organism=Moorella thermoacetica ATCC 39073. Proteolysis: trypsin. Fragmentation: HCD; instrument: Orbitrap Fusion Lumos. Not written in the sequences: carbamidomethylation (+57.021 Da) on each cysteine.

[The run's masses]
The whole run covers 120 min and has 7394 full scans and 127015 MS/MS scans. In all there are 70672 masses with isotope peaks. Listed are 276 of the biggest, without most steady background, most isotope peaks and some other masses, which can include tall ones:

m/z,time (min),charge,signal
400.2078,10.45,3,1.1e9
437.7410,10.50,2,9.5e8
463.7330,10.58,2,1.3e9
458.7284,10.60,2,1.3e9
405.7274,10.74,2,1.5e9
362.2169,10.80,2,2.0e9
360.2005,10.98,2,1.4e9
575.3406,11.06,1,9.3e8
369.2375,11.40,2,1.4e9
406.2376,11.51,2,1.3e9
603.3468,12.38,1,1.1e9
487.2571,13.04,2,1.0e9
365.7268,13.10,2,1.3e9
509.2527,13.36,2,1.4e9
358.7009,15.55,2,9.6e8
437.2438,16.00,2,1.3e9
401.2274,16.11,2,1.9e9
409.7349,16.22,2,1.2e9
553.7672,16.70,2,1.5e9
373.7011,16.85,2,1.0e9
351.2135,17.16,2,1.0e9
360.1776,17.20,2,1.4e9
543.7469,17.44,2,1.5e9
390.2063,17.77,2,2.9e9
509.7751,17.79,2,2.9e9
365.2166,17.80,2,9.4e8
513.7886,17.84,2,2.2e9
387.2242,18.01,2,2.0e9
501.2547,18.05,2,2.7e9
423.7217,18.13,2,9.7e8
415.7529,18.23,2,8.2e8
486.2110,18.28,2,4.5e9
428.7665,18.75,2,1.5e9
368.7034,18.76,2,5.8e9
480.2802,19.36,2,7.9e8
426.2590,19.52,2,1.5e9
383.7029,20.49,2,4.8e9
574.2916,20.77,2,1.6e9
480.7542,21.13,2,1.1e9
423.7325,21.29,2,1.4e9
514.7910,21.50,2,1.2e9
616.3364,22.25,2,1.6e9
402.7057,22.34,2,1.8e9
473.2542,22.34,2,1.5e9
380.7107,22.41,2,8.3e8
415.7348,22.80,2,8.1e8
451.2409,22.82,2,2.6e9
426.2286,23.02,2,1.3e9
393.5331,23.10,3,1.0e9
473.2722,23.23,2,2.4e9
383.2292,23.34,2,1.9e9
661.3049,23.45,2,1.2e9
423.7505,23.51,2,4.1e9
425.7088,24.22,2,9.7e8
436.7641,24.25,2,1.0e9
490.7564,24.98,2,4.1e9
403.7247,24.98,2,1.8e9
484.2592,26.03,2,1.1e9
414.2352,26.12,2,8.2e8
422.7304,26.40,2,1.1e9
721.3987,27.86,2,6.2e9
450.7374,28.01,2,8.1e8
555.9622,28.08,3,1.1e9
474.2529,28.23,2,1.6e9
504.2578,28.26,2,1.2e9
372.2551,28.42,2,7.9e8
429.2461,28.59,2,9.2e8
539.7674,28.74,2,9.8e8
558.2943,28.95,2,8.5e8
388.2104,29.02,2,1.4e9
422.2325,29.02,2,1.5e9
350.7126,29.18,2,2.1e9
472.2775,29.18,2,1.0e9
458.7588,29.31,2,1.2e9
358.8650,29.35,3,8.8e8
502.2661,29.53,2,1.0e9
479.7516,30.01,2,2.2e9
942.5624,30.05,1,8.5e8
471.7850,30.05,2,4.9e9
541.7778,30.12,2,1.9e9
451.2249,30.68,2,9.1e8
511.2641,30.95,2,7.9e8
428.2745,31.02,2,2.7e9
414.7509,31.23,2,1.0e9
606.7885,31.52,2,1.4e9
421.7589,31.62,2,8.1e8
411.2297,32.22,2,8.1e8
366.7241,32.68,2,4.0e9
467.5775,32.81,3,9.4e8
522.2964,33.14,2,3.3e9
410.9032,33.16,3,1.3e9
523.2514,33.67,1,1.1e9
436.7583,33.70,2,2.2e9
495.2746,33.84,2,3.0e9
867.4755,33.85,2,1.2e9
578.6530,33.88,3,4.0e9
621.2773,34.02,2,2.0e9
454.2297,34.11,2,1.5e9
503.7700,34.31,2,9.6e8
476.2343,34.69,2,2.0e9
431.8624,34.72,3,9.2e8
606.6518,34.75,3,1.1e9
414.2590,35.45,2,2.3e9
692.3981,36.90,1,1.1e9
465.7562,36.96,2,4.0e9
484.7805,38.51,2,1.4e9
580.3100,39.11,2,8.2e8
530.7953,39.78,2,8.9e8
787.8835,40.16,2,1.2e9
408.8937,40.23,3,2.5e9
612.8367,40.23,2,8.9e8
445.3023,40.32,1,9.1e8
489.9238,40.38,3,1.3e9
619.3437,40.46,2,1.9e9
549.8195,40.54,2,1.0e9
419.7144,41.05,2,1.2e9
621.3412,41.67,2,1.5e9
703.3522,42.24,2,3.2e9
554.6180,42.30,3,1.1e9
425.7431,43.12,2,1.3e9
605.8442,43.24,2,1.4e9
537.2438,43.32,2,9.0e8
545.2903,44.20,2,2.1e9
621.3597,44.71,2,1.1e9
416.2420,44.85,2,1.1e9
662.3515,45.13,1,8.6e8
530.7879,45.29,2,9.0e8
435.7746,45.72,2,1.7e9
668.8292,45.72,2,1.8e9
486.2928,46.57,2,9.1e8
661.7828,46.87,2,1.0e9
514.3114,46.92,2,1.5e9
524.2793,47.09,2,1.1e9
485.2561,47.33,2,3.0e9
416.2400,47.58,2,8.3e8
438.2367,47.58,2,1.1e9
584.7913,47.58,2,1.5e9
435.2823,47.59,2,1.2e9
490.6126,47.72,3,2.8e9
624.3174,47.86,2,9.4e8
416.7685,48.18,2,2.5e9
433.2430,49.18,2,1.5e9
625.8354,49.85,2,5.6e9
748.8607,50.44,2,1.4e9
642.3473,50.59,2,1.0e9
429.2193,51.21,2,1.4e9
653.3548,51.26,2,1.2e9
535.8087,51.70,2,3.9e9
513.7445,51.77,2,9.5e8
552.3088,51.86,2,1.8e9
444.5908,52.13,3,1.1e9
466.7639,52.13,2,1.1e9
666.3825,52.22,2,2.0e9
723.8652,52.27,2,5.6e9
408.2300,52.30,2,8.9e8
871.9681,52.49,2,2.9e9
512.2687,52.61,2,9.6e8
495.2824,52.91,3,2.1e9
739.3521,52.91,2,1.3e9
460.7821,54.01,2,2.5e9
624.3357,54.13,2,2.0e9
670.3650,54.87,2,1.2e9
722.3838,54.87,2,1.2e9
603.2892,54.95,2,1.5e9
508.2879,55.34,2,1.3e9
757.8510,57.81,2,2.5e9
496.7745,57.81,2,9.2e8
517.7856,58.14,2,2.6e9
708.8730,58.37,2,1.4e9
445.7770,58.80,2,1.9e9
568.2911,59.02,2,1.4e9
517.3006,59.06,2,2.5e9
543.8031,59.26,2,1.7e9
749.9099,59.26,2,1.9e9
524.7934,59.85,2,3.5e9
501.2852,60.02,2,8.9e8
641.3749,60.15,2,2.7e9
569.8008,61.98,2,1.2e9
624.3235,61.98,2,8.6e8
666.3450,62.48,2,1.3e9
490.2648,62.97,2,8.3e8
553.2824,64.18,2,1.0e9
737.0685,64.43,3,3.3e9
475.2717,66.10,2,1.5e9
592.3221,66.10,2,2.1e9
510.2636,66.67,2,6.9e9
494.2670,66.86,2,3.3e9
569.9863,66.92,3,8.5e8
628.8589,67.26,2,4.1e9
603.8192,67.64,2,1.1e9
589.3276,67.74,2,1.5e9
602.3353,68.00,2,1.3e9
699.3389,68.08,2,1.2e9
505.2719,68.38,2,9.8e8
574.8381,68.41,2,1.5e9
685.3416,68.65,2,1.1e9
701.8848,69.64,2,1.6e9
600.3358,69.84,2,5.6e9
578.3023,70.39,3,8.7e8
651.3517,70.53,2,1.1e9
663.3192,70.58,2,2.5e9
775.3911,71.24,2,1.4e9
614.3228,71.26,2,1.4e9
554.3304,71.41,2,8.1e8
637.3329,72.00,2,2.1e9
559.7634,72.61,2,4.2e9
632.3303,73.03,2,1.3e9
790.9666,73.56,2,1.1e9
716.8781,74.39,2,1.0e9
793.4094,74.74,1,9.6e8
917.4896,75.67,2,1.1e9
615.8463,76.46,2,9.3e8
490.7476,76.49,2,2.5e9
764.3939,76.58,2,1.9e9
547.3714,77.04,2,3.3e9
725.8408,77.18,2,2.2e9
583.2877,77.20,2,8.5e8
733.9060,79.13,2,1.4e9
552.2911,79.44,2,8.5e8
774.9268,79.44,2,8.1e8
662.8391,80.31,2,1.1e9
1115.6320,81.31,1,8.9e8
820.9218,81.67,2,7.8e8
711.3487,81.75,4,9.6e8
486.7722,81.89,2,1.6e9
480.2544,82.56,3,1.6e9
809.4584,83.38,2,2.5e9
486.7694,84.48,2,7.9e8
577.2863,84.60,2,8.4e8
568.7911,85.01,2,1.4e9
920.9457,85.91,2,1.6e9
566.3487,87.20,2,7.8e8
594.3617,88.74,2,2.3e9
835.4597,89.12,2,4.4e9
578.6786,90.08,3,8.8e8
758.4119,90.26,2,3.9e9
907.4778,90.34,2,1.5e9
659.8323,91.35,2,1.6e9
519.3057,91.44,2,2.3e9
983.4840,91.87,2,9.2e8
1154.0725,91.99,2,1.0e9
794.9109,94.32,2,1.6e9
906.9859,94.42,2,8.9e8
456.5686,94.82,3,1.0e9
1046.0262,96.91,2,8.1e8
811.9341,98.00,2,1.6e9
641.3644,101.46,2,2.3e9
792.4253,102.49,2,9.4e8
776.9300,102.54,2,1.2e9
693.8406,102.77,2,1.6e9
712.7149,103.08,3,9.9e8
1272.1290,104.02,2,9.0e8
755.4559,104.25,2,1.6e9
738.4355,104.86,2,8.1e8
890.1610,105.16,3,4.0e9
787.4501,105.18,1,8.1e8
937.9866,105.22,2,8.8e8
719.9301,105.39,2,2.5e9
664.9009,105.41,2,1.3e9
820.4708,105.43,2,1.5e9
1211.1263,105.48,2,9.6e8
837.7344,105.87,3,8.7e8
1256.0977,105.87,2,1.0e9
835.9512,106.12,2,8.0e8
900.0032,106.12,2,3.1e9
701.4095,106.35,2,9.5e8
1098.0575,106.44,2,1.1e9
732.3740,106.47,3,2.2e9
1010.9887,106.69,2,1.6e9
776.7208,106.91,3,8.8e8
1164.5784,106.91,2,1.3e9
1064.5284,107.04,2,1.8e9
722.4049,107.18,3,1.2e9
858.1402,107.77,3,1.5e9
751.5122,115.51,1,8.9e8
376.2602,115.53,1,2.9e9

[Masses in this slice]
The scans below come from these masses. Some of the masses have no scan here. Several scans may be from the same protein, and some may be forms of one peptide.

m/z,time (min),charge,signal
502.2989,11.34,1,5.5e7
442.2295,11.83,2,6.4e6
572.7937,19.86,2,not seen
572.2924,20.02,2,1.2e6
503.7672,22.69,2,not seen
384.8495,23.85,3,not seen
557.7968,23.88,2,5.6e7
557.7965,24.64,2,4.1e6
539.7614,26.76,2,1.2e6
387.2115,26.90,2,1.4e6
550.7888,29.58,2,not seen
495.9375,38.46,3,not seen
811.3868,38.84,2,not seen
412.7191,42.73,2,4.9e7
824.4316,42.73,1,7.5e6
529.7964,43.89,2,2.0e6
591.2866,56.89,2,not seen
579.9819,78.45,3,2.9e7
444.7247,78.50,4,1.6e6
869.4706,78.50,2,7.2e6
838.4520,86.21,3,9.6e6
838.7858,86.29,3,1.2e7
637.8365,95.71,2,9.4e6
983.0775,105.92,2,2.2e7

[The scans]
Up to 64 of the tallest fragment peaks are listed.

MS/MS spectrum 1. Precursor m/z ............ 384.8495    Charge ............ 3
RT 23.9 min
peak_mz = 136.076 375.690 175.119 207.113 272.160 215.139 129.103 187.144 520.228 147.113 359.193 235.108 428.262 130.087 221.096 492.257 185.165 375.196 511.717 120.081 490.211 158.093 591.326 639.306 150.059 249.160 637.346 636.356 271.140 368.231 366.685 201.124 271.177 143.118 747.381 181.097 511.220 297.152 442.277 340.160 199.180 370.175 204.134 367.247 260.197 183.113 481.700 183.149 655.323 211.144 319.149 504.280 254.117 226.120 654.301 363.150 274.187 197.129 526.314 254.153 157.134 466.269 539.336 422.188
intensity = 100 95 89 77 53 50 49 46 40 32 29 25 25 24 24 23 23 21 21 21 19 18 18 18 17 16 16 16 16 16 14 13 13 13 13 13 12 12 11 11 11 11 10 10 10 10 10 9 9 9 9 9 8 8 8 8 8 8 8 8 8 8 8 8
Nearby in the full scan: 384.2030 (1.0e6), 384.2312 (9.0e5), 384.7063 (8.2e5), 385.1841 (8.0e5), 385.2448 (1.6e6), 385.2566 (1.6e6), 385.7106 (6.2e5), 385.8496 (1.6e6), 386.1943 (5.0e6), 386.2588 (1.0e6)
Best hit: unknown

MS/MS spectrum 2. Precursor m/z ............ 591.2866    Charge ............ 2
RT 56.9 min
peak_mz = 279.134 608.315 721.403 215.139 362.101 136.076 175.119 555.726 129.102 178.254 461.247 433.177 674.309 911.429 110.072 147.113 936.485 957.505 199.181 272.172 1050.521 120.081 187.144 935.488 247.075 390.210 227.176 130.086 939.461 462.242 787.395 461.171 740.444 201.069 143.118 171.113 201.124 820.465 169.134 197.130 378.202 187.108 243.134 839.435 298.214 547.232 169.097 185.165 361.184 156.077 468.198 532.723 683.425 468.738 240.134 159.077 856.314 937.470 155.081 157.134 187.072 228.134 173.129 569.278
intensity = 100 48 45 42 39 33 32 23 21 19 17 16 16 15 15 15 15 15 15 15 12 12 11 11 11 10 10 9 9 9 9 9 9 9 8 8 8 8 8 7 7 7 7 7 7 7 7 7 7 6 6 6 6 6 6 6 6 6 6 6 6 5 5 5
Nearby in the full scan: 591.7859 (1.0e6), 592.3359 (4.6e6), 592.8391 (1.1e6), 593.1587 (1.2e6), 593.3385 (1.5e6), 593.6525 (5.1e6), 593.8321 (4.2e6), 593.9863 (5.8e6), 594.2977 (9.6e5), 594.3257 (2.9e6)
Best hit: MDDVIFAGSAR, 99%
Source protein: Chromosome partition protein Smc (smc, Q2RJX0)
Interpreted peaks: 120.081 -> imm F, 175.119 -> y_1+, 247.075 -> b_2+, 362.101 -> b_3+, 390.210 -> y_4+, 433.177 -> a_4+, 461.171 -> b_4+, 461.247 -> y_5+, 608.315 -> y_6+, 721.403 -> y_7+, 820.465 -> y_8+, 935.488 -> y_9+, 1050.521 -> y_10+

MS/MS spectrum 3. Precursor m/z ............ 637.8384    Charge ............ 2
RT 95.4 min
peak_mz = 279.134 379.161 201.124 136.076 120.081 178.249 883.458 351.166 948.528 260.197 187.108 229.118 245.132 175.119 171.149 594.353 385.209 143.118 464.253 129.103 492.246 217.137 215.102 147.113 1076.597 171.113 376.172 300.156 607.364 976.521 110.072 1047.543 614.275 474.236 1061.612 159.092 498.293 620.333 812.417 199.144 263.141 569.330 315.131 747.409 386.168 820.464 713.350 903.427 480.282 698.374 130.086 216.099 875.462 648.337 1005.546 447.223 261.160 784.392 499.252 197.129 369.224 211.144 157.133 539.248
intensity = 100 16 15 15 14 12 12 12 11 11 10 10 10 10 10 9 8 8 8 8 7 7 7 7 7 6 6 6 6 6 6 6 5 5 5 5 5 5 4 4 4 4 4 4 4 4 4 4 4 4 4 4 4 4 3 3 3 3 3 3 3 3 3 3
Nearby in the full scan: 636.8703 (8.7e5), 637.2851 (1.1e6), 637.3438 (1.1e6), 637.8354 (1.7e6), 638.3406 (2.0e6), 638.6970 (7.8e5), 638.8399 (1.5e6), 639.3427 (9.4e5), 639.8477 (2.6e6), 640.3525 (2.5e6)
Best hit: AVVDIAENAIPY, 99%
Source protein: SLH domain-containing protein (Moth_2341, Q2RG12)
Interpreted peaks: 136.076 -> imm Y, 143.118 -> a_2+, 171.113 -> b_2+, 279.134 -> y_2+, 300.156 -> internal-DIA, 315.131 -> internal-AEN, 385.209 -> b_4+, 386.168 -> internal-AENA, 480.282 -> b_5-H2O+, 498.293 -> b_5+, 569.330 -> b_6+, 698.374 -> b_7+, 812.417 -> b_8+, 883.458 -> b_9+

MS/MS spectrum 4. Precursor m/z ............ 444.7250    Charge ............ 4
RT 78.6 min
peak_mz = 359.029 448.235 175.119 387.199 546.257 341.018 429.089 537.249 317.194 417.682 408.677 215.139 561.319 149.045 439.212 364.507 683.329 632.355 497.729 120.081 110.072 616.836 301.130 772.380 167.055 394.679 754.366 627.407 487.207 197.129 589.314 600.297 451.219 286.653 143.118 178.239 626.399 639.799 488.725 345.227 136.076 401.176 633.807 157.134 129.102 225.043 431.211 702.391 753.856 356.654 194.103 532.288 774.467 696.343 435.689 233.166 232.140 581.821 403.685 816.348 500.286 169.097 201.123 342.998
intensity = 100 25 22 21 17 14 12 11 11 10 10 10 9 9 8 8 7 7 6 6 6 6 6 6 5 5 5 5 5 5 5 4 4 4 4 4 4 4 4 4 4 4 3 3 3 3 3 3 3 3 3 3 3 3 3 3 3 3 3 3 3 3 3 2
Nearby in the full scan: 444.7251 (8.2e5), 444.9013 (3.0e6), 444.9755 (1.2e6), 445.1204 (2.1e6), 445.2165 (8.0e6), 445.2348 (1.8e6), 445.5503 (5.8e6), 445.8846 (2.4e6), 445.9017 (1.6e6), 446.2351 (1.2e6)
Best hit: AVVDIAENAIPYHLGR + a calcium ion in place of two protons (+37.947 Da) (site open), 35%
Source protein: SLH domain-containing protein (Moth_2341, Q2RG12), if the peptide is right
Interpreted peaks: 110.072 -> imm H, 136.076 -> imm Y, 143.118 -> a_2+, 175.119 -> y_1+, 232.140 -> y_2+, 345.227 -> y_3+, 639.799 -> y_11++, 696.343 -> y_12++, 753.856 -> y_13++

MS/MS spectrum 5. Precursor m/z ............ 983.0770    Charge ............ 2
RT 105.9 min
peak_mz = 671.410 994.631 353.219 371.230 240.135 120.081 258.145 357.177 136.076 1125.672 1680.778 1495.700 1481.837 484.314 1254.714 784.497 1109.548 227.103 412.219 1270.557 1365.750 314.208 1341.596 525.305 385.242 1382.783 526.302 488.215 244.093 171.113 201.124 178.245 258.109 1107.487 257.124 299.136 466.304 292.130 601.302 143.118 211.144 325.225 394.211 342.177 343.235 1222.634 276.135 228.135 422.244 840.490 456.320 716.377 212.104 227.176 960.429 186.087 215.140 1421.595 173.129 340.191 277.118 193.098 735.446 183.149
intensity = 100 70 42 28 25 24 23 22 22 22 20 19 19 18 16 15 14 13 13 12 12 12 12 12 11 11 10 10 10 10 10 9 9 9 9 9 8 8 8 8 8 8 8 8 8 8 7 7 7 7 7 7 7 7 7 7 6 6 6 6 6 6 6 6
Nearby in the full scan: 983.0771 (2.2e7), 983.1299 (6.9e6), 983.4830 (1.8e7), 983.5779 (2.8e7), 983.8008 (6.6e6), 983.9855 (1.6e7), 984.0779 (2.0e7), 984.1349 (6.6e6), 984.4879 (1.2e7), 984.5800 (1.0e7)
Best hit: AVSLIVQEMPLLPNSLLK, 99%
Source protein: SLH domain-containing protein (Moth_2341, Q2RG12)
Interpreted peaks: 143.118 -> a_2+, 171.113 -> b_2+, 173.129 -> internal-SL-CO, 183.149 -> internal-PL-CO, 201.124 -> internal-SL, 211.144 -> internal-PL, 212.104 -> internal-PN, 227.176 -> internal-LI, 228.135 -> internal-VQ, 240.135 -> b_3-H2O+, 258.109 -> internal-QE, 258.145 -> b_3+, 299.136 -> internal-PNS, 314.208 -> internal-SLI, 343.235 -> a_4+, 353.219 -> b_4-H2O+, 357.177 -> internal-VQE, 371.230 -> b_4+, 412.219 -> internal-LPNS, 456.320 -> a_5+, 466.304 -> b_5-H2O+, 484.314 -> b_5+, 488.215 -> internal-VQEM, 525.305 -> internal-PNSLL, 671.410 -> y_6+, 784.497 -> y_7+, 840.490 -> b_8+, 994.631 -> y_9+, 1125.672 -> y_10+, 1254.714 -> y_11+, 1365.750 -> y_12-NH3+, 1382.783 -> y_12+, 1481.837 -> y_13+
Likely also present: GQAAGDLMITESAAEVFQK, charge 2, m/z 983.48; its peaks: 186.087 -> b_2+, 257.124 -> b_3+, 422.244 -> y_3+, 1109.548 -> y_10+, 1222.634 -> y_11+

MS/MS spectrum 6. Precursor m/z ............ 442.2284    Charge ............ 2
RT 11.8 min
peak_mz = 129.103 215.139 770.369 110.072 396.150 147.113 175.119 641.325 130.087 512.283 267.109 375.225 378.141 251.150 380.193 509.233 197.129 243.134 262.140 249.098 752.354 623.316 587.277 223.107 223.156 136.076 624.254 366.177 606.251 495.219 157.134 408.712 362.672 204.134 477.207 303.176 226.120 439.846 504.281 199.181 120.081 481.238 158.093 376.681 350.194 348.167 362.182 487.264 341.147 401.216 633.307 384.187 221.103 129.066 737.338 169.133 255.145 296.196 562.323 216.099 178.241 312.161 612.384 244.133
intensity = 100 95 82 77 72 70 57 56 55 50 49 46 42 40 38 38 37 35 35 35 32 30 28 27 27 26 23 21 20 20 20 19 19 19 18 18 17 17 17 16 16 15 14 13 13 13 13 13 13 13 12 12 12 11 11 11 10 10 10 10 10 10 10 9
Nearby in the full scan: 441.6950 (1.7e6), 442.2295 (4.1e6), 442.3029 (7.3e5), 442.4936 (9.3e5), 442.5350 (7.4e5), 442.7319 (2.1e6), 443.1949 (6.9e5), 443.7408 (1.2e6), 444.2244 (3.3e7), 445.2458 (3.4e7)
Best hit: LEEHLDK, 99%
Source protein: SLH domain-containing protein (Moth_2341, Q2RG12)
Interpreted peaks: 110.072 -> imm H, 129.103 -> y_1-H2O+, 130.087 -> y_1-NH3+, 147.113 -> y_1+, 215.139 -> a_2+, 223.156 -> internal-HL-CO, 243.134 -> b_2+, 249.098 -> internal-EH-H2O, 251.150 -> internal-HL, 262.140 -> y_2+, 267.109 -> internal-EH, 312.161 -> y_5-H2O++, 362.182 -> internal-EHL-H2O, 366.177 -> internal-HLD, 375.225 -> y_3+, 376.681 -> y_6-H2O++, 378.141 -> internal-EEH-H2O, 380.193 -> internal-EHL, 396.150 -> internal-EEH, 481.238 -> a_4+, 495.219 -> internal-EHLD, 509.233 -> b_4+, 512.283 -> y_4+, 623.316 -> y_5-H2O+, 641.325 -> y_5+, 752.354 -> y_6-H2O+, 770.369 -> y_6+

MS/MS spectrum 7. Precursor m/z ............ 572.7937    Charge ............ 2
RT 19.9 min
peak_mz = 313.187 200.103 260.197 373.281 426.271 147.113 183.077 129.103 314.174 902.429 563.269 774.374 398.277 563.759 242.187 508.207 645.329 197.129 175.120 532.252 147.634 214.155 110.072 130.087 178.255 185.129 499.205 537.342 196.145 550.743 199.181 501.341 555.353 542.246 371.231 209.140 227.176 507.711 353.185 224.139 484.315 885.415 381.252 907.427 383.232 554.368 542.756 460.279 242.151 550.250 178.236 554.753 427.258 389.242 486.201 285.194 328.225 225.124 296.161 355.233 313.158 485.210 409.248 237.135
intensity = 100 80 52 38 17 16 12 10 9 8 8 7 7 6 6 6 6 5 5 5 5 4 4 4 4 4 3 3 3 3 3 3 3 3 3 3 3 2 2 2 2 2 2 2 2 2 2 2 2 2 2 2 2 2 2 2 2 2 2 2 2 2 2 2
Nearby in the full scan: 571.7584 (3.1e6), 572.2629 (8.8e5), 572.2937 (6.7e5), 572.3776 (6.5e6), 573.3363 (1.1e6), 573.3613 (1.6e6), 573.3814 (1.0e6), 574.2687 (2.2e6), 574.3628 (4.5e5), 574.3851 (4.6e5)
Best hit: QLQELNNER via the M+1 peak, 85%
Source protein: Chromosome partition protein Smc (smc, Q2RJX0)
Interpreted peaks: 175.120 -> y_1+, 214.155 -> a_2+, 224.139 -> b_2-H2O+, 225.124 -> b_2-NH3+, 242.151 -> b_2+, 353.185 -> b_3-NH3+, 532.252 -> y_4+, 645.329 -> y_5+, 774.374 -> y_6+, 885.415 -> y_7-NH3+, 902.429 -> y_7+

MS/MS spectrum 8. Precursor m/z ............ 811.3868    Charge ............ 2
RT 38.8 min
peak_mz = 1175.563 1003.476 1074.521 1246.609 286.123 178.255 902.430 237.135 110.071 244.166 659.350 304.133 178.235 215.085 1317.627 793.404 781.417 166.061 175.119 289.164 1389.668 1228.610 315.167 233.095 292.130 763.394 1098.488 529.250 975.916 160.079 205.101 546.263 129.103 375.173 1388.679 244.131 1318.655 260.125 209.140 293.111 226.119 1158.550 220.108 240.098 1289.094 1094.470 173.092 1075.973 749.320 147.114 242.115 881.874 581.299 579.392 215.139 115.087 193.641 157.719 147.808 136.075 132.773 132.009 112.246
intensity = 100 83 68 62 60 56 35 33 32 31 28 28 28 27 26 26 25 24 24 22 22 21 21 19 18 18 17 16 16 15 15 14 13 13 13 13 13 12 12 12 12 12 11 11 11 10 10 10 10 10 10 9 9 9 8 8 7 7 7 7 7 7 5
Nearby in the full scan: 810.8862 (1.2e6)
Best hit: MTAAATATNELQENR via the M+1 peak, 99%
Source protein: Chromosome partition protein Smc (smc, Q2RJX0)
Interpreted peaks: 173.092 -> internal-TA, 175.119 -> y_1+, 205.101 -> a_2+, 215.085 -> b_2-H2O+, 226.119 -> internal-TAA-H2O, 233.095 -> b_2+, 244.131 -> internal-TAA, 286.123 -> b_3-H2O+, 289.164 -> y_2+, 304.133 -> b_3+, 315.167 -> internal-TAAA, 375.173 -> b_4+, 529.250 -> b_6-H2O+, 546.263 -> y_4+, 659.350 -> y_5+, 902.430 -> y_7+, 1003.476 -> y_8+, 1074.521 -> y_9+, 1158.550 -> y_10-NH3+, 1175.563 -> y_10+, 1228.610 -> y_11-H2O+, 1246.609 -> y_11+, 1317.627 -> y_12+, 1388.679 -> y_13+

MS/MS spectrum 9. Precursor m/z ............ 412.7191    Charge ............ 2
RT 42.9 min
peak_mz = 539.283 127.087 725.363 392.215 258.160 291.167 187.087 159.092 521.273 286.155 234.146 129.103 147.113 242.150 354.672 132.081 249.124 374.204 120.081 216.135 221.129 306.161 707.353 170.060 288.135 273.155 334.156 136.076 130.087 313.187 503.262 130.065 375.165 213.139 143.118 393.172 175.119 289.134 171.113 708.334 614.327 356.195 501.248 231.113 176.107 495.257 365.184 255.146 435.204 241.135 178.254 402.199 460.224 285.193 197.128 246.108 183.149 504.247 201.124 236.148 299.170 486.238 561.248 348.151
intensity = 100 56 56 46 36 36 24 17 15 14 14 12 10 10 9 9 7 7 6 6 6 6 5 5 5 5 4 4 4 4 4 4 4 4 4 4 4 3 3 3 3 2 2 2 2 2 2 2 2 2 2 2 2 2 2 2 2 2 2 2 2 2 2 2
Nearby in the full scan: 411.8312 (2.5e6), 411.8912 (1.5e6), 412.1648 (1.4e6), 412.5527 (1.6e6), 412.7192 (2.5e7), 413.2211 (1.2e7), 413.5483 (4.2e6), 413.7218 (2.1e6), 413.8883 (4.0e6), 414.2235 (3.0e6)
Best hit: VWFTGSK, 99%
Source protein: SLH domain-containing protein (Moth_2341, Q2RG12)
Interpreted peaks: 120.081 -> imm F, 129.103 -> y_1-H2O+, 130.087 -> y_1-NH3+, 147.113 -> y_1+, 159.092 -> imm W, 216.135 -> y_2-H2O+, 221.129 -> internal-FT-CO, 231.113 -> internal-FT-H2O, 234.146 -> y_2+, 246.108 -> internal-TGS, 249.124 -> internal-FT, 258.160 -> a_2+, 273.155 -> y_3-H2O+, 286.155 -> b_2+, 291.167 -> y_3+, 306.161 -> internal-WF-CO, 334.156 -> internal-WF, 354.672 -> y_6-NH3++, 374.204 -> y_4-H2O+, 392.215 -> y_4+, 435.204 -> internal-WFT, 521.273 -> y_5-H2O+, 539.283 -> y_5+, 707.353 -> y_6-H2O+, 708.334 -> y_6-NH3+, 725.363 -> y_6+

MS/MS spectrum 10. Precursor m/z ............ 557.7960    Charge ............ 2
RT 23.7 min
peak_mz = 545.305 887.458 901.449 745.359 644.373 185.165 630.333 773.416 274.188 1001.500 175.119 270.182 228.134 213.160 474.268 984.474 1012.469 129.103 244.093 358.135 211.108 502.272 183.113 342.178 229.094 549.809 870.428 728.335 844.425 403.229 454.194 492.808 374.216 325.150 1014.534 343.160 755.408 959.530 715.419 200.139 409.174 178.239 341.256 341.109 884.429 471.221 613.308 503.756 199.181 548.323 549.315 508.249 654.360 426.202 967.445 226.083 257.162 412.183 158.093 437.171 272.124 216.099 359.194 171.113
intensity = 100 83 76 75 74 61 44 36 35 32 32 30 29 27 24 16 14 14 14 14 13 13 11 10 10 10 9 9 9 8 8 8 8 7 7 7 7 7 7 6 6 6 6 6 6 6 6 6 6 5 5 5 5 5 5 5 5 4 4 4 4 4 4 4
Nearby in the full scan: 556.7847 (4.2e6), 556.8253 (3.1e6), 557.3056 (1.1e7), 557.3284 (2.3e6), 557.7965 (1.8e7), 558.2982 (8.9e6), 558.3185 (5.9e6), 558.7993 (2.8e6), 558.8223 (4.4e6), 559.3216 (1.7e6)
Best hit: INNEVAAEVR, 99%
Source protein: SLH domain-containing protein (Moth_2341, Q2RG12)
Interpreted peaks: 158.093 -> y_1-NH3+, 171.113 -> internal-VA, 175.119 -> y_1+, 200.139 -> a_2+, 211.108 -> b_2-NH3+, 216.099 -> internal-NE-CO, 226.083 -> internal-NE-H2O, 228.134 -> b_2+, 229.094 -> internal-NN, 244.093 -> internal-NE, 257.162 -> y_2-NH3+, 272.124 -> internal-AAE, 274.188 -> y_2+, 325.150 -> b_3-NH3+, 342.178 -> b_3+, 343.160 -> internal-NEV, 358.135 -> internal-NNE, 403.229 -> y_3+, 454.194 -> b_4-NH3+, 471.221 -> b_4+, 474.268 -> y_4+, 545.305 -> y_5+, 644.373 -> y_6+, 755.408 -> y_7-H2O+, 773.416 -> y_7+, 870.428 -> y_8-NH3+, 887.458 -> y_8+, 984.474 -> y_9-NH3+, 1001.500 -> y_9+
Likely also present: VLGVDQQAQR, charge 2, m/z 557.31; its peaks: 213.160 -> b_2+, 270.182 -> b_3+, 374.216 -> y_3+, 502.272 -> y_4+, 630.333 -> y_5+, 745.359 -> y_6+, 844.425 -> y_7+, 901.449 -> y_8+, 1014.534 -> y_9+

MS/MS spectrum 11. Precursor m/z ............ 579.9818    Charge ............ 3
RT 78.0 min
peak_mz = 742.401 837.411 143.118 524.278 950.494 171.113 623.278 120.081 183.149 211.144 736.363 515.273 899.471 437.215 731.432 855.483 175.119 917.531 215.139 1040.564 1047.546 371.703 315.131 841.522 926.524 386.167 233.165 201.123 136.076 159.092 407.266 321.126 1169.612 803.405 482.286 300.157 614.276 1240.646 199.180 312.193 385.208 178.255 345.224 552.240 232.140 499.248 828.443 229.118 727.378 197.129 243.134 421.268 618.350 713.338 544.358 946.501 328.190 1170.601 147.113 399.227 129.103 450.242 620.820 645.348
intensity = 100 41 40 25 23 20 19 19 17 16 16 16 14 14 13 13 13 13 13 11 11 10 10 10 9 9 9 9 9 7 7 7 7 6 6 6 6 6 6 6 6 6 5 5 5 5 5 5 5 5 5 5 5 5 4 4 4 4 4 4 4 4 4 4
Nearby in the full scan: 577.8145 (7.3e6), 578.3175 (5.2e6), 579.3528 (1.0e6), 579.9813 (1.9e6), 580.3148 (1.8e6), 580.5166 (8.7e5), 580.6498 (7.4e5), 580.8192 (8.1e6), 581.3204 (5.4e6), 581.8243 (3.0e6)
Relative to scan 3, this peptide measures about 463.26 Da heavier. Recurring here: scan 3's b_2+ and b_4+. Shifted by that mass: scan 3's y_2+ to 742.401 (y_6+ here).
Best hit: AVVDIAENAIPYHLGR, 99%
Source protein: SLH domain-containing protein (Moth_2341, Q2RG12)
Interpreted peaks: 136.076 -> imm Y, 143.118 -> a_2+, 171.113 -> b_2+, 175.119 -> y_1+, 232.140 -> y_2+, 300.157 -> internal-DIA, 315.131 -> internal-AEN, 345.224 -> y_3+, 371.703 -> y_6++, 385.208 -> b_4+, 386.167 -> internal-AENA, 399.227 -> internal-VDIA, 482.286 -> y_4+, 620.820 -> y_11++, 645.348 -> y_5+, 742.401 -> y_6+, 855.483 -> y_7+, 926.524 -> y_8+, 1040.564 -> y_9+, 1169.612 -> y_10+, 1240.646 -> y_11+
Likely also present: IPLTIADFDR, charge 2, m/z 580.82; its peaks: 211.144 -> b_2+, 437.215 -> y_3+, 552.240 -> y_4+, 623.278 -> y_5+, 736.363 -> y_6+, 837.411 -> y_7+, 950.494 -> y_8+, 1047.546 -> y_9+

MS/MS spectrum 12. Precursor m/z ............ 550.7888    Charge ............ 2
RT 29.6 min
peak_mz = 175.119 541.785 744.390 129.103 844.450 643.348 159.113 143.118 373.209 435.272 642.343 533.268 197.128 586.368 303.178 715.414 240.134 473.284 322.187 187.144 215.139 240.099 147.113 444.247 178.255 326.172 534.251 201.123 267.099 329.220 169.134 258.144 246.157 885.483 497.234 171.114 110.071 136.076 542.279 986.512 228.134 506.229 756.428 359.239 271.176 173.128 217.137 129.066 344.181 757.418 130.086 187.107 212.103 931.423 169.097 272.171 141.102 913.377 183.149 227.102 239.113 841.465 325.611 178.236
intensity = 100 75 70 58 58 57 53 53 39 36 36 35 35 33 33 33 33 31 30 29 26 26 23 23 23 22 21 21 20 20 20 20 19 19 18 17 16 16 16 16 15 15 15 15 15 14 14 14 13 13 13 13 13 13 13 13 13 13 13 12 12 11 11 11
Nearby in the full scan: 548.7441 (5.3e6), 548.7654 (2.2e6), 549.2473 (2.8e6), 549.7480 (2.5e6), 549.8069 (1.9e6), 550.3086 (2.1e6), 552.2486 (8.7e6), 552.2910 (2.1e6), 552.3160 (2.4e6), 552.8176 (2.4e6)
Best hit: QQEELNLAR, 99%
Source protein: Chromosome partition protein Smc (smc, Q2RJX0)
Interpreted peaks: 175.119 -> y_1+, 239.113 -> b_2-H2O+, 240.099 -> b_2-NH3+, 246.157 -> y_2+, 359.239 -> y_3+, 473.284 -> y_4+, 541.785 -> prec-H2O++, 542.279 -> prec-NH3++, 586.368 -> y_5+, 715.414 -> y_6+, 844.450 -> y_7+

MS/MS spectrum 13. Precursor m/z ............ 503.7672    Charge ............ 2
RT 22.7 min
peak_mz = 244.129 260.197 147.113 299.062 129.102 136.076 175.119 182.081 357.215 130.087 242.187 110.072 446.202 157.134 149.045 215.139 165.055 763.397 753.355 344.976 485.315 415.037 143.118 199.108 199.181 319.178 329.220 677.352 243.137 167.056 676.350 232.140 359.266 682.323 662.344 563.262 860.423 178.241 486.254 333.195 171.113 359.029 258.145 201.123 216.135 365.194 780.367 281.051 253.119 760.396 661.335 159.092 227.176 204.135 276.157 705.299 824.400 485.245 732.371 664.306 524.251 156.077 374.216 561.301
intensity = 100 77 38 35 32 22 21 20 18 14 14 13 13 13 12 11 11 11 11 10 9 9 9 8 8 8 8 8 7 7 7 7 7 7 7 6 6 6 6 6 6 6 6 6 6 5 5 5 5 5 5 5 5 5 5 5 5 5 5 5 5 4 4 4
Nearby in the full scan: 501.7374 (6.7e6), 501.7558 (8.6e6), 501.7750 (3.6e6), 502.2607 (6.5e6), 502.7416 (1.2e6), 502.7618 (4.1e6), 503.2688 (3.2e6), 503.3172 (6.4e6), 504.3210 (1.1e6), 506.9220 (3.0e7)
Best hit: LETTLEGSR via the M+1 peak, 75%
Source protein: Chromosome partition protein Smc (smc, Q2RJX0), if the peptide is right
Interpreted peaks: 175.119 -> y_1+, 215.139 -> a_2+, 243.137 -> b_2+, 319.178 -> y_3+, 561.301 -> y_5+, 662.344 -> y_6+, 763.397 -> y_7+

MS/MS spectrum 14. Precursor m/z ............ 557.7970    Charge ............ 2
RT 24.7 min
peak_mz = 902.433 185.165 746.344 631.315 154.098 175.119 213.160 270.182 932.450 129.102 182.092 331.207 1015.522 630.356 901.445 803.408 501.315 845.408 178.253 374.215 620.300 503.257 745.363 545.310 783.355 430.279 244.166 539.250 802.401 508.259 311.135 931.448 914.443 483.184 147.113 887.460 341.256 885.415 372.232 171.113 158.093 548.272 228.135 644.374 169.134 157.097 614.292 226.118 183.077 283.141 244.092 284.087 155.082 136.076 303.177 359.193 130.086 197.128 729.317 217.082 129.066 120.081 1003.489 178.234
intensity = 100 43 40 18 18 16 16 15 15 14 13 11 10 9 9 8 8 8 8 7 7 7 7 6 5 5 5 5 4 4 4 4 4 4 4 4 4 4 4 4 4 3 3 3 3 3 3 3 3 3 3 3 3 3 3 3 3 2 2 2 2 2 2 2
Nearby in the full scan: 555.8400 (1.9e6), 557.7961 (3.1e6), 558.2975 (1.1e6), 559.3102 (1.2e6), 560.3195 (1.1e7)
Same precursor as scan 10. Recurring here: scan 10's b_2+, y_1+, y_5+, y_6+ and y_8+.
Best hit: INNEVAAEVR, 70%
Source protein: SLH domain-containing protein (Moth_2341, Q2RG12), if the peptide is right
Interpreted peaks: 158.093 -> y_1-NH3+, 175.119 -> y_1+, 228.135 -> b_2+, 545.310 -> y_5+, 644.374 -> y_6+, 887.460 -> y_8+

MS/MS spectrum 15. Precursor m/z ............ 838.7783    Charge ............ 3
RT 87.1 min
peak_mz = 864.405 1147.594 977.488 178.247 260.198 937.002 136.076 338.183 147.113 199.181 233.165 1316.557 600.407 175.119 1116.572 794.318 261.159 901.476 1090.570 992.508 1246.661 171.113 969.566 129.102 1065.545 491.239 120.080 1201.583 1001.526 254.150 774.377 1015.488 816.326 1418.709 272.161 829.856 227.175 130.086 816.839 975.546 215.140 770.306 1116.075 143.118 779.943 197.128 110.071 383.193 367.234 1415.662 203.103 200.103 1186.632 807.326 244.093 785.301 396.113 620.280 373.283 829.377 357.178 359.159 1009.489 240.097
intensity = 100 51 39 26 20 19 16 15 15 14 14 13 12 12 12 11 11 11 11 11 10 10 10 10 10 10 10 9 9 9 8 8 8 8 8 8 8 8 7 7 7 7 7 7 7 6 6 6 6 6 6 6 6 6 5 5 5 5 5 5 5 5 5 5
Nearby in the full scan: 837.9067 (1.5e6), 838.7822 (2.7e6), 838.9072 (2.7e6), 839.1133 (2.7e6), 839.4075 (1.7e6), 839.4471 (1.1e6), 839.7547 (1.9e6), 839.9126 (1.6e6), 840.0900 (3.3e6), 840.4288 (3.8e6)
Best hit: LGLTEQAQDLENARPYN(+0.98)NLLLK, 90%
Source protein: SLH domain-containing protein (Moth_2341, Q2RG12)
Interpreted peaks: 129.102 -> y_1-H2O+, 130.086 -> y_1-NH3+, 136.076 -> imm Y, 143.118 -> a_2+, 147.113 -> y_1+, 171.113 -> b_2+, 254.150 -> internal-GLT-H2O, 260.198 -> y_2+, 272.161 -> internal-GLT, 357.178 -> internal-QDL, 359.159 -> internal-TEQ, 367.234 -> b_4-H2O+, 373.283 -> y_3+, 600.407 -> y_5+, 779.943 -> y_13++, 901.476 -> y_15++, 937.002 -> y_16++, 975.546 -> y_8+, 992.508 -> y_17-NH3++, 1065.545 -> y_18++, 1116.075 -> y_19++, 1116.572 -> y_19++ 13C

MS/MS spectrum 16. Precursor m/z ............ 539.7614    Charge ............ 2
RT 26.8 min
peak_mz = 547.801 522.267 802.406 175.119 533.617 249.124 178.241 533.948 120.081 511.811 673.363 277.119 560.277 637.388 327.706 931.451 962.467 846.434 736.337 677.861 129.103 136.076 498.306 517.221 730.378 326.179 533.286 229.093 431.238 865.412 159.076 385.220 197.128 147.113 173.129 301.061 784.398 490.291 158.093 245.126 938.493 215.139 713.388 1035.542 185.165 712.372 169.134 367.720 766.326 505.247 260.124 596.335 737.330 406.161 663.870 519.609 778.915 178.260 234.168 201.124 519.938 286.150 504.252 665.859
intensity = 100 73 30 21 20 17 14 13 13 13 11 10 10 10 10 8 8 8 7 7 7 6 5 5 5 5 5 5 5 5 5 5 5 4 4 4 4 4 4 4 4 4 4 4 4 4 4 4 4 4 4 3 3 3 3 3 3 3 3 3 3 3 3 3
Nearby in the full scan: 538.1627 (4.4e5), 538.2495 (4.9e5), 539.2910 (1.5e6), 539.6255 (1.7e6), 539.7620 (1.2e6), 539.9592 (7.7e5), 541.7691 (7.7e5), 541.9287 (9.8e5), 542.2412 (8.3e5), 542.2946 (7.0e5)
Best hit: FEELEQQR, 99%
Source protein: Chromosome partition protein Smc (smc, Q2RJX0)
Interpreted peaks: 120.081 -> imm F, 158.093 -> y_1-NH3+, 175.119 -> y_1+, 249.124 -> a_2+, 277.119 -> b_2+, 286.150 -> y_2-NH3+, 406.161 -> b_3+, 431.238 -> y_3+, 560.277 -> y_4+, 673.363 -> y_5+, 784.398 -> y_6-H2O+, 802.406 -> y_6+, 931.451 -> y_7+
Likely also present: REVIRPVEDPYSR, charge 3, m/z 539.29; its peaks: 385.220 -> b_3+, 498.306 -> b_4+, 522.267 -> y_4+, 865.412 -> y_7+

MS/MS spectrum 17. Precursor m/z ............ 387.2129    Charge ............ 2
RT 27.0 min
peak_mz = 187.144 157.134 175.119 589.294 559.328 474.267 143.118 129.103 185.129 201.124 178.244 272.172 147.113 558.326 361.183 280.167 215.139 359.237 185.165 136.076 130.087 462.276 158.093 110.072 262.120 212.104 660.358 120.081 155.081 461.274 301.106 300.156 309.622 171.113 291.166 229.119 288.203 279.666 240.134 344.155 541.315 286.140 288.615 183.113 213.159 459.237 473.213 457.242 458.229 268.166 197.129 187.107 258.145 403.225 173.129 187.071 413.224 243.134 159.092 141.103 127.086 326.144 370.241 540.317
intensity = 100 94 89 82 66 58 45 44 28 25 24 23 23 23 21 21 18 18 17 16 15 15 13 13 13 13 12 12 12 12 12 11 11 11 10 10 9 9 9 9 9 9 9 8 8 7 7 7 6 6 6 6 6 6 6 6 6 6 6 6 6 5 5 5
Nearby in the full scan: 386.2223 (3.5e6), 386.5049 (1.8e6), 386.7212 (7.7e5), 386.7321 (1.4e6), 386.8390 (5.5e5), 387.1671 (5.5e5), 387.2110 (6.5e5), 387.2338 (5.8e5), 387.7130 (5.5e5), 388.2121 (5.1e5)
Best hit: AIDLGER, 35%; else ALDLGER, 20%
Source protein: Chromosome partition protein Smc (smc, Q2RJX0), if the peptide is right
Interpreted peaks for the first candidate: 157.134 -> a_2+, 158.093 -> y_1-NH3+, 175.119 -> y_1+, 185.129 -> b_2+, 286.140 -> internal-DLG, 300.156 -> b_3+, 344.155 -> y_3-NH3+, 361.183 -> y_3+, 457.242 -> y_4-NH3+, 474.267 -> y_4+, 589.294 -> y_5+

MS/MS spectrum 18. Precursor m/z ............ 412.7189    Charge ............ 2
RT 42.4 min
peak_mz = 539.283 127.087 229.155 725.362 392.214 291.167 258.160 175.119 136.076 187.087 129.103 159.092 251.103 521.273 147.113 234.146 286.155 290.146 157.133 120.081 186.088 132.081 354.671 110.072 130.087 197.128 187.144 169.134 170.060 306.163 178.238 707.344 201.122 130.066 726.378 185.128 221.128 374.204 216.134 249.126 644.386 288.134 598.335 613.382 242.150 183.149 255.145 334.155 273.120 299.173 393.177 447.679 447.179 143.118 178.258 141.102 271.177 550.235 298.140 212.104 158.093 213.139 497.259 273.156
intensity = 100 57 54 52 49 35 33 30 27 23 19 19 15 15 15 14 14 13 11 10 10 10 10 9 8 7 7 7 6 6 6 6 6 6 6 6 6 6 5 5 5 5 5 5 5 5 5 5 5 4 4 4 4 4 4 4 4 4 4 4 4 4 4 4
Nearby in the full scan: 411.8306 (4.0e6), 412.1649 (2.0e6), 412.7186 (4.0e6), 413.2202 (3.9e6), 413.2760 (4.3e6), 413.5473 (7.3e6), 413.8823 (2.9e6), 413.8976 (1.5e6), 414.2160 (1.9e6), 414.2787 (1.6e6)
The same precursor as scan 9 and at about the same time. Recurring here: that scan's b_2+, y_1+, y_2+, y_3+, y_4+, y_5+ and y_6+.
Best hit: VWFTGSK, 99%
Source protein: SLH domain-containing protein (Moth_2341, Q2RG12)
Interpreted peaks: 120.081 -> imm F, 129.103 -> y_1-H2O+, 130.087 -> y_1-NH3+, 147.113 -> y_1+, 159.092 -> imm W, 216.134 -> y_2-H2O+, 221.128 -> internal-FT-CO, 234.146 -> y_2+, 249.126 -> internal-FT, 258.160 -> a_2+, 273.156 -> y_3-H2O+, 286.155 -> b_2+, 291.167 -> y_3+, 306.163 -> internal-WF-CO, 334.155 -> internal-WF, 354.671 -> y_6-NH3++, 374.204 -> y_4-H2O+, 392.214 -> y_4+, 393.177 -> internal-FTGS, 521.273 -> y_5-H2O+, 539.283 -> y_5+, 725.362 -> y_6+

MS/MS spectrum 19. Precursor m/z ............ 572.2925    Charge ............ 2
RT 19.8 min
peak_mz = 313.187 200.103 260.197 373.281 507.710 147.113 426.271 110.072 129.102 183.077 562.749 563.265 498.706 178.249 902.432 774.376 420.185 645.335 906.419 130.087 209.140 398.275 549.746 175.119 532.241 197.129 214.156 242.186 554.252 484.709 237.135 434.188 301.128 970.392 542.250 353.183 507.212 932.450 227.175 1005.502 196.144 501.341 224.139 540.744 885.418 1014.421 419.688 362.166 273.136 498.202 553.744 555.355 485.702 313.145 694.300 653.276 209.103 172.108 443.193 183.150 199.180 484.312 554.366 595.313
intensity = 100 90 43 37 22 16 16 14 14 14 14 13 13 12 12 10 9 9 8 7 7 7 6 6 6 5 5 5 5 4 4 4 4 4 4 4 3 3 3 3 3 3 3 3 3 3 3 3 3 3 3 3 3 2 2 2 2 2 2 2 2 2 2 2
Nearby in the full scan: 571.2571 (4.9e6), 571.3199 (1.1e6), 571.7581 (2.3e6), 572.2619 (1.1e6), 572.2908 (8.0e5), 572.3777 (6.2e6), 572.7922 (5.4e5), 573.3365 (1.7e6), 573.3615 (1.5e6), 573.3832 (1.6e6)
Best hit: QLQELNNER, 90%
Source protein: Chromosome partition protein Smc (smc, Q2RJX0)
Interpreted peaks: 175.119 -> y_1+, 214.156 -> a_2+, 224.139 -> b_2-H2O+, 353.183 -> b_3-NH3+, 532.241 -> y_4+, 595.313 -> b_5-NH3+, 645.335 -> y_5+, 774.376 -> y_6+, 885.418 -> y_7-NH3+, 902.432 -> y_7+

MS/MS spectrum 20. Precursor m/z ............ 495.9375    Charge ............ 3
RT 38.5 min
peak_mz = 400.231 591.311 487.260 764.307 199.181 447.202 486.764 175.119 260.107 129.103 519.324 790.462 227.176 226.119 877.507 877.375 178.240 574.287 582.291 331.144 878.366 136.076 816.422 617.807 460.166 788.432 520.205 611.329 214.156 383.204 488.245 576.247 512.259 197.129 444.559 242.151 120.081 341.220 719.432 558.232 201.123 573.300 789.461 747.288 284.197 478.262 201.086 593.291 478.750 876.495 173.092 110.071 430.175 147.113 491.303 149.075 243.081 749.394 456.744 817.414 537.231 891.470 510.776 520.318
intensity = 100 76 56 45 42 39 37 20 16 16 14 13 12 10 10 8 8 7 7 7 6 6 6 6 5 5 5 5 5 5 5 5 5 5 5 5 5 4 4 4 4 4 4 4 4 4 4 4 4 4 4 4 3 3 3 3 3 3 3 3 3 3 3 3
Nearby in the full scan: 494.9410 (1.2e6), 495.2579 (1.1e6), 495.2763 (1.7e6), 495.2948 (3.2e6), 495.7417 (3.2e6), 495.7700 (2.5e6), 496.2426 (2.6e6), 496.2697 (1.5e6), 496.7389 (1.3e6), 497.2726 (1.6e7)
Best hit: no peptide assigned

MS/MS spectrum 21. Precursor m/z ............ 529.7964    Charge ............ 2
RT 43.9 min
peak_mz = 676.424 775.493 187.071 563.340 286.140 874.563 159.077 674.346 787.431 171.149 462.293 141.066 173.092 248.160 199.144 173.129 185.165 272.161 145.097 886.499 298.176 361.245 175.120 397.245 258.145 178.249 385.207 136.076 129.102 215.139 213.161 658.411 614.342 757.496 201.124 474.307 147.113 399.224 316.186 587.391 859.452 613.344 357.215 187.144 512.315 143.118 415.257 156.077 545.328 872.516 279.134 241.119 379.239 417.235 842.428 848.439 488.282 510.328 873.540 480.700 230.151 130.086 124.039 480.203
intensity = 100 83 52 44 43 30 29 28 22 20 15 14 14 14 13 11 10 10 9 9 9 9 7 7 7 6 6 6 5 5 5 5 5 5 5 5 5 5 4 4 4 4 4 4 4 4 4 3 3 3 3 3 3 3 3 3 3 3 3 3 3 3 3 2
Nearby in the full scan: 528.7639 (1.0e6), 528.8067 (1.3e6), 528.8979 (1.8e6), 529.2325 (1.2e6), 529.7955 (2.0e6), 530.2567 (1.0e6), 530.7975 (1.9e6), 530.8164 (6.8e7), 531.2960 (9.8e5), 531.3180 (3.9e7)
Best hit: TAVLGEELAR, 90%
Source protein: Chromosome partition protein Smc (smc, Q2RJX0)
Interpreted peaks: 145.097 -> a_2+, 173.092 -> b_2+, 175.120 -> y_1+, 272.161 -> b_3+, 488.282 -> y_4+, 674.346 -> y_6+, 787.431 -> y_7+, 886.499 -> y_8+

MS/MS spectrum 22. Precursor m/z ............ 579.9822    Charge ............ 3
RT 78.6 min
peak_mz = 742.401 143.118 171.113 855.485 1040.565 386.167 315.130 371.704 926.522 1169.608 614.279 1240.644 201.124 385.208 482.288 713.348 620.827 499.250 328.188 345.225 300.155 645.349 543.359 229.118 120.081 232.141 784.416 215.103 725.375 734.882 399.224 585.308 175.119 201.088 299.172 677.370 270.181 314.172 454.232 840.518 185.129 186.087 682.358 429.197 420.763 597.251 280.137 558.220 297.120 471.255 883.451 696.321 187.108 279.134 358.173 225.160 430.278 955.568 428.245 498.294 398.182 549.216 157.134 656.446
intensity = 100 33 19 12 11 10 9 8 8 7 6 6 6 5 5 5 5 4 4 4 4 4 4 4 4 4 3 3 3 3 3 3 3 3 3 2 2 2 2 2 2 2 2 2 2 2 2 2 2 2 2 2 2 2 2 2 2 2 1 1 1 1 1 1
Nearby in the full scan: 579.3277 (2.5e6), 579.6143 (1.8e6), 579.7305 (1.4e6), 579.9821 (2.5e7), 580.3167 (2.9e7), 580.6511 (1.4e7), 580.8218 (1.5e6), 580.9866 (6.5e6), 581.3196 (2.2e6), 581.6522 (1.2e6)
Same precursor as scan 11. Recurring here: scan 11's y_6+, y_6++, y_7+, y_8+, y_9+, y_10+, y_11+ and y_11++.
Best hit: AVVDIAENAIPYHLGR, 99%
Source protein: SLH domain-containing protein (Moth_2341, Q2RG12)
Interpreted peaks: 143.118 -> a_2+, 157.134 -> internal-IA-CO, 171.113 -> b_2+, 175.119 -> y_1+, 185.129 -> internal-IA, 186.087 -> internal-NA, 187.108 -> internal-VD-CO, 201.088 -> internal-AE, 201.124 -> internal-DI-CO, 215.103 -> internal-VD, 229.118 -> internal-DI, 232.141 -> y_2+, 270.181 -> b_3+, 297.120 -> internal-AEN-H2O, 299.172 -> internal-NAI, 300.155 -> internal-DIA, 314.172 -> internal-VVD, 315.130 -> internal-AEN, 328.188 -> internal-VDI, 345.225 -> y_3+, 371.704 -> y_6++, 385.208 -> b_4+, 386.167 -> internal-AENA, 398.182 -> internal-PYH, 399.224 -> internal-VDIA, 428.245 -> y_7++, 429.197 -> internal-DIAE, 482.288 -> y_4+, 498.294 -> b_5+, 585.308 -> y_10++, 620.827 -> y_11++, 645.349 -> y_5+, 677.370 -> y_12++, 725.375 -> y_6-NH3+, 734.882 -> y_13++, 742.401 -> y_6+, 784.416 -> y_14++, 855.485 -> y_7+, 883.451 -> b_9+, 926.522 -> y_8+, 1040.565 -> y_9+, 1169.608 -> y_10+, 1240.644 -> y_11+

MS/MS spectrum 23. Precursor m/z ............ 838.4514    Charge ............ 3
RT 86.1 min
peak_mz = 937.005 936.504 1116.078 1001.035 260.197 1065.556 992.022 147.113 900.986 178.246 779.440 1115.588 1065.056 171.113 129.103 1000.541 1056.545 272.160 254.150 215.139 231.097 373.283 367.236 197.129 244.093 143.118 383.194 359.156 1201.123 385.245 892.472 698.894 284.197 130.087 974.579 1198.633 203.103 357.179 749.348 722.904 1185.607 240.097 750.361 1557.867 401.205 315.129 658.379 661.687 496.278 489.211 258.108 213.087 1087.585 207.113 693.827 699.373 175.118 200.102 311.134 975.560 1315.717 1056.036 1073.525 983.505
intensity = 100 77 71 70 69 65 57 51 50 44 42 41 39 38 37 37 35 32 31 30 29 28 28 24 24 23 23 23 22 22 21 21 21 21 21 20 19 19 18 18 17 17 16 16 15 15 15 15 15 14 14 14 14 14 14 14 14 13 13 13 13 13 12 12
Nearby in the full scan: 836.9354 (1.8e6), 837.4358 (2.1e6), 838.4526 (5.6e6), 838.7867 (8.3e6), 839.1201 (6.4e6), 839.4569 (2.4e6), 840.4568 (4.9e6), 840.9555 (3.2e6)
Against scan 15, the neutral mass is about 0.98 Da lighter. The peaks in common include scan 15's b_2+, y_1+, y_2+ and y_3+. Shifted by that mass, divided by the ion's charge: scan 15's y_13++ to 779.440, y_15++ to 900.986, y_16++ to 936.504, y_18++ to 1065.056, y_19++ to 1115.588.
Best hit: LGLTEQAQDLENARPYNNLLLK, 99%
Source protein: SLH domain-containing protein (Moth_2341, Q2RG12)
Interpreted peaks: 129.103 -> y_1-H2O+, 130.087 -> y_1-NH3+, 143.118 -> a_2+, 147.113 -> y_1+, 171.113 -> b_2+, 197.129 -> internal-LT-H2O, 200.102 -> internal-QA, 203.103 -> internal-TE-CO, 213.087 -> internal-TE-H2O, 215.139 -> internal-LT, 231.097 -> internal-TE, 240.097 -> internal-EQ-H2O, 244.093 -> internal-QD, 254.150 -> internal-GLT-H2O, 258.108 -> internal-EQ, 260.197 -> y_2+, 272.160 -> internal-GLT, 284.197 -> b_3+, 315.129 -> internal-AQD, 357.179 -> internal-QDL, 359.156 -> internal-TEQ, 367.236 -> b_4-H2O+, 373.283 -> y_3+, 385.245 -> b_4+, 401.205 -> internal-GLTE, 489.211 -> internal-PYNN, 496.278 -> b_5-H2O+, 658.379 -> y_11++, 722.904 -> y_12++, 779.440 -> y_13++, 892.472 -> y_15-NH3++, 900.986 -> y_15++, 936.504 -> y_16++, 937.005 -> y_16++ 13C, 992.022 -> y_17-NH3++, 1000.541 -> y_17++, 1001.035 -> y_17++ 13C, 1056.545 -> y_18-NH3++, 1065.056 -> y_18++, 1065.556 -> y_18++ 13C, 1115.588 -> y_19++, 1557.867 -> y_13+

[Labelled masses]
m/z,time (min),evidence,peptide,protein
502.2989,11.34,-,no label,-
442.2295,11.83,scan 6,LEEHLDK,SLH domain-containing protein (Q2RG12)
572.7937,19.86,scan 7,QLQELNNER via the M+1 peak,smc
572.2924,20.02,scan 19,QLQELNNER,smc
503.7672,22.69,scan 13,LETTLEGSR via the M+1 peak (uncertain),"smc, if the peptide is right"
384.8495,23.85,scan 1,no label,-
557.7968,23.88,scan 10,INNEVAAEVR,SLH domain-containing protein (Q2RG12)
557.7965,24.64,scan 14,INNEVAAEVR (uncertain),"SLH domain-containing protein (Q2RG12), if the peptide is right"
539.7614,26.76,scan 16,FEELEQQR,smc
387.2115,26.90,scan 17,AIDLGER (only a guess),"smc, if the peptide is right"
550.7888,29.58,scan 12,QQEELNLAR,smc
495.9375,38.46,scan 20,no label,-
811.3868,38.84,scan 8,MTAAATATNELQENR via the M+1 peak,smc
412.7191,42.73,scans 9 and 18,VWFTGSK,SLH domain-containing protein (Q2RG12)
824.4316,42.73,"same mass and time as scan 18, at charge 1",VWFTGSK,SLH domain-containing protein (Q2RG12)
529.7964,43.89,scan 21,TAVLGEELAR,smc
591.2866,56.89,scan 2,MDDVIFAGSAR,smc
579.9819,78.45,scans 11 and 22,AVVDIAENAIPYHLGR,SLH domain-containing protein (Q2RG12)
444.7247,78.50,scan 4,"AVVDIAENAIPYHLGR plus a calcium ion in place of two protons (+37.947 Da), site not determined (only a guess)","SLH domain-containing protein (Q2RG12), if the peptide is right"
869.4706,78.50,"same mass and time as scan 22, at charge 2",AVVDIAENAIPYHLGR,SLH domain-containing protein (Q2RG12)
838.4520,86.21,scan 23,LGLTEQAQDLENARPYNNLLLK,SLH domain-containing protein (Q2RG12)
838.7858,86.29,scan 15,LGLTEQAQDLENARPYN(+0.98)NLLLK,SLH domain-containing protein (Q2RG12)
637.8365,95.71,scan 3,AVVDIAENAIPY,SLH domain-containing protein (Q2RG12)
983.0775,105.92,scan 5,AVSLIVQEMPLLPNSLLK,SLH domain-containing protein (Q2RG12)

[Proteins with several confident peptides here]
- Scans 2, 7, 8, 12, 16, 19 and 21: 6 peptides of Chromosome partition protein Smc (smc, Q2RJX0). These scans cover residues 61-71, 422-430, 754-763, 859-873, 930-938 and 1005-1012 of its 1187 residues. Scans 13 and 17 may belong here too.
- Scans 3, 5, 6, 9, 10, 11, 15, 18, 22 and 23: 7 peptides of SLH domain-containing protein (Moth_2341, Q2RG12). These scans cover residues 74-83, 129-169 and 177-205 of its 554 residues. Scans 4 and 14 may belong here too.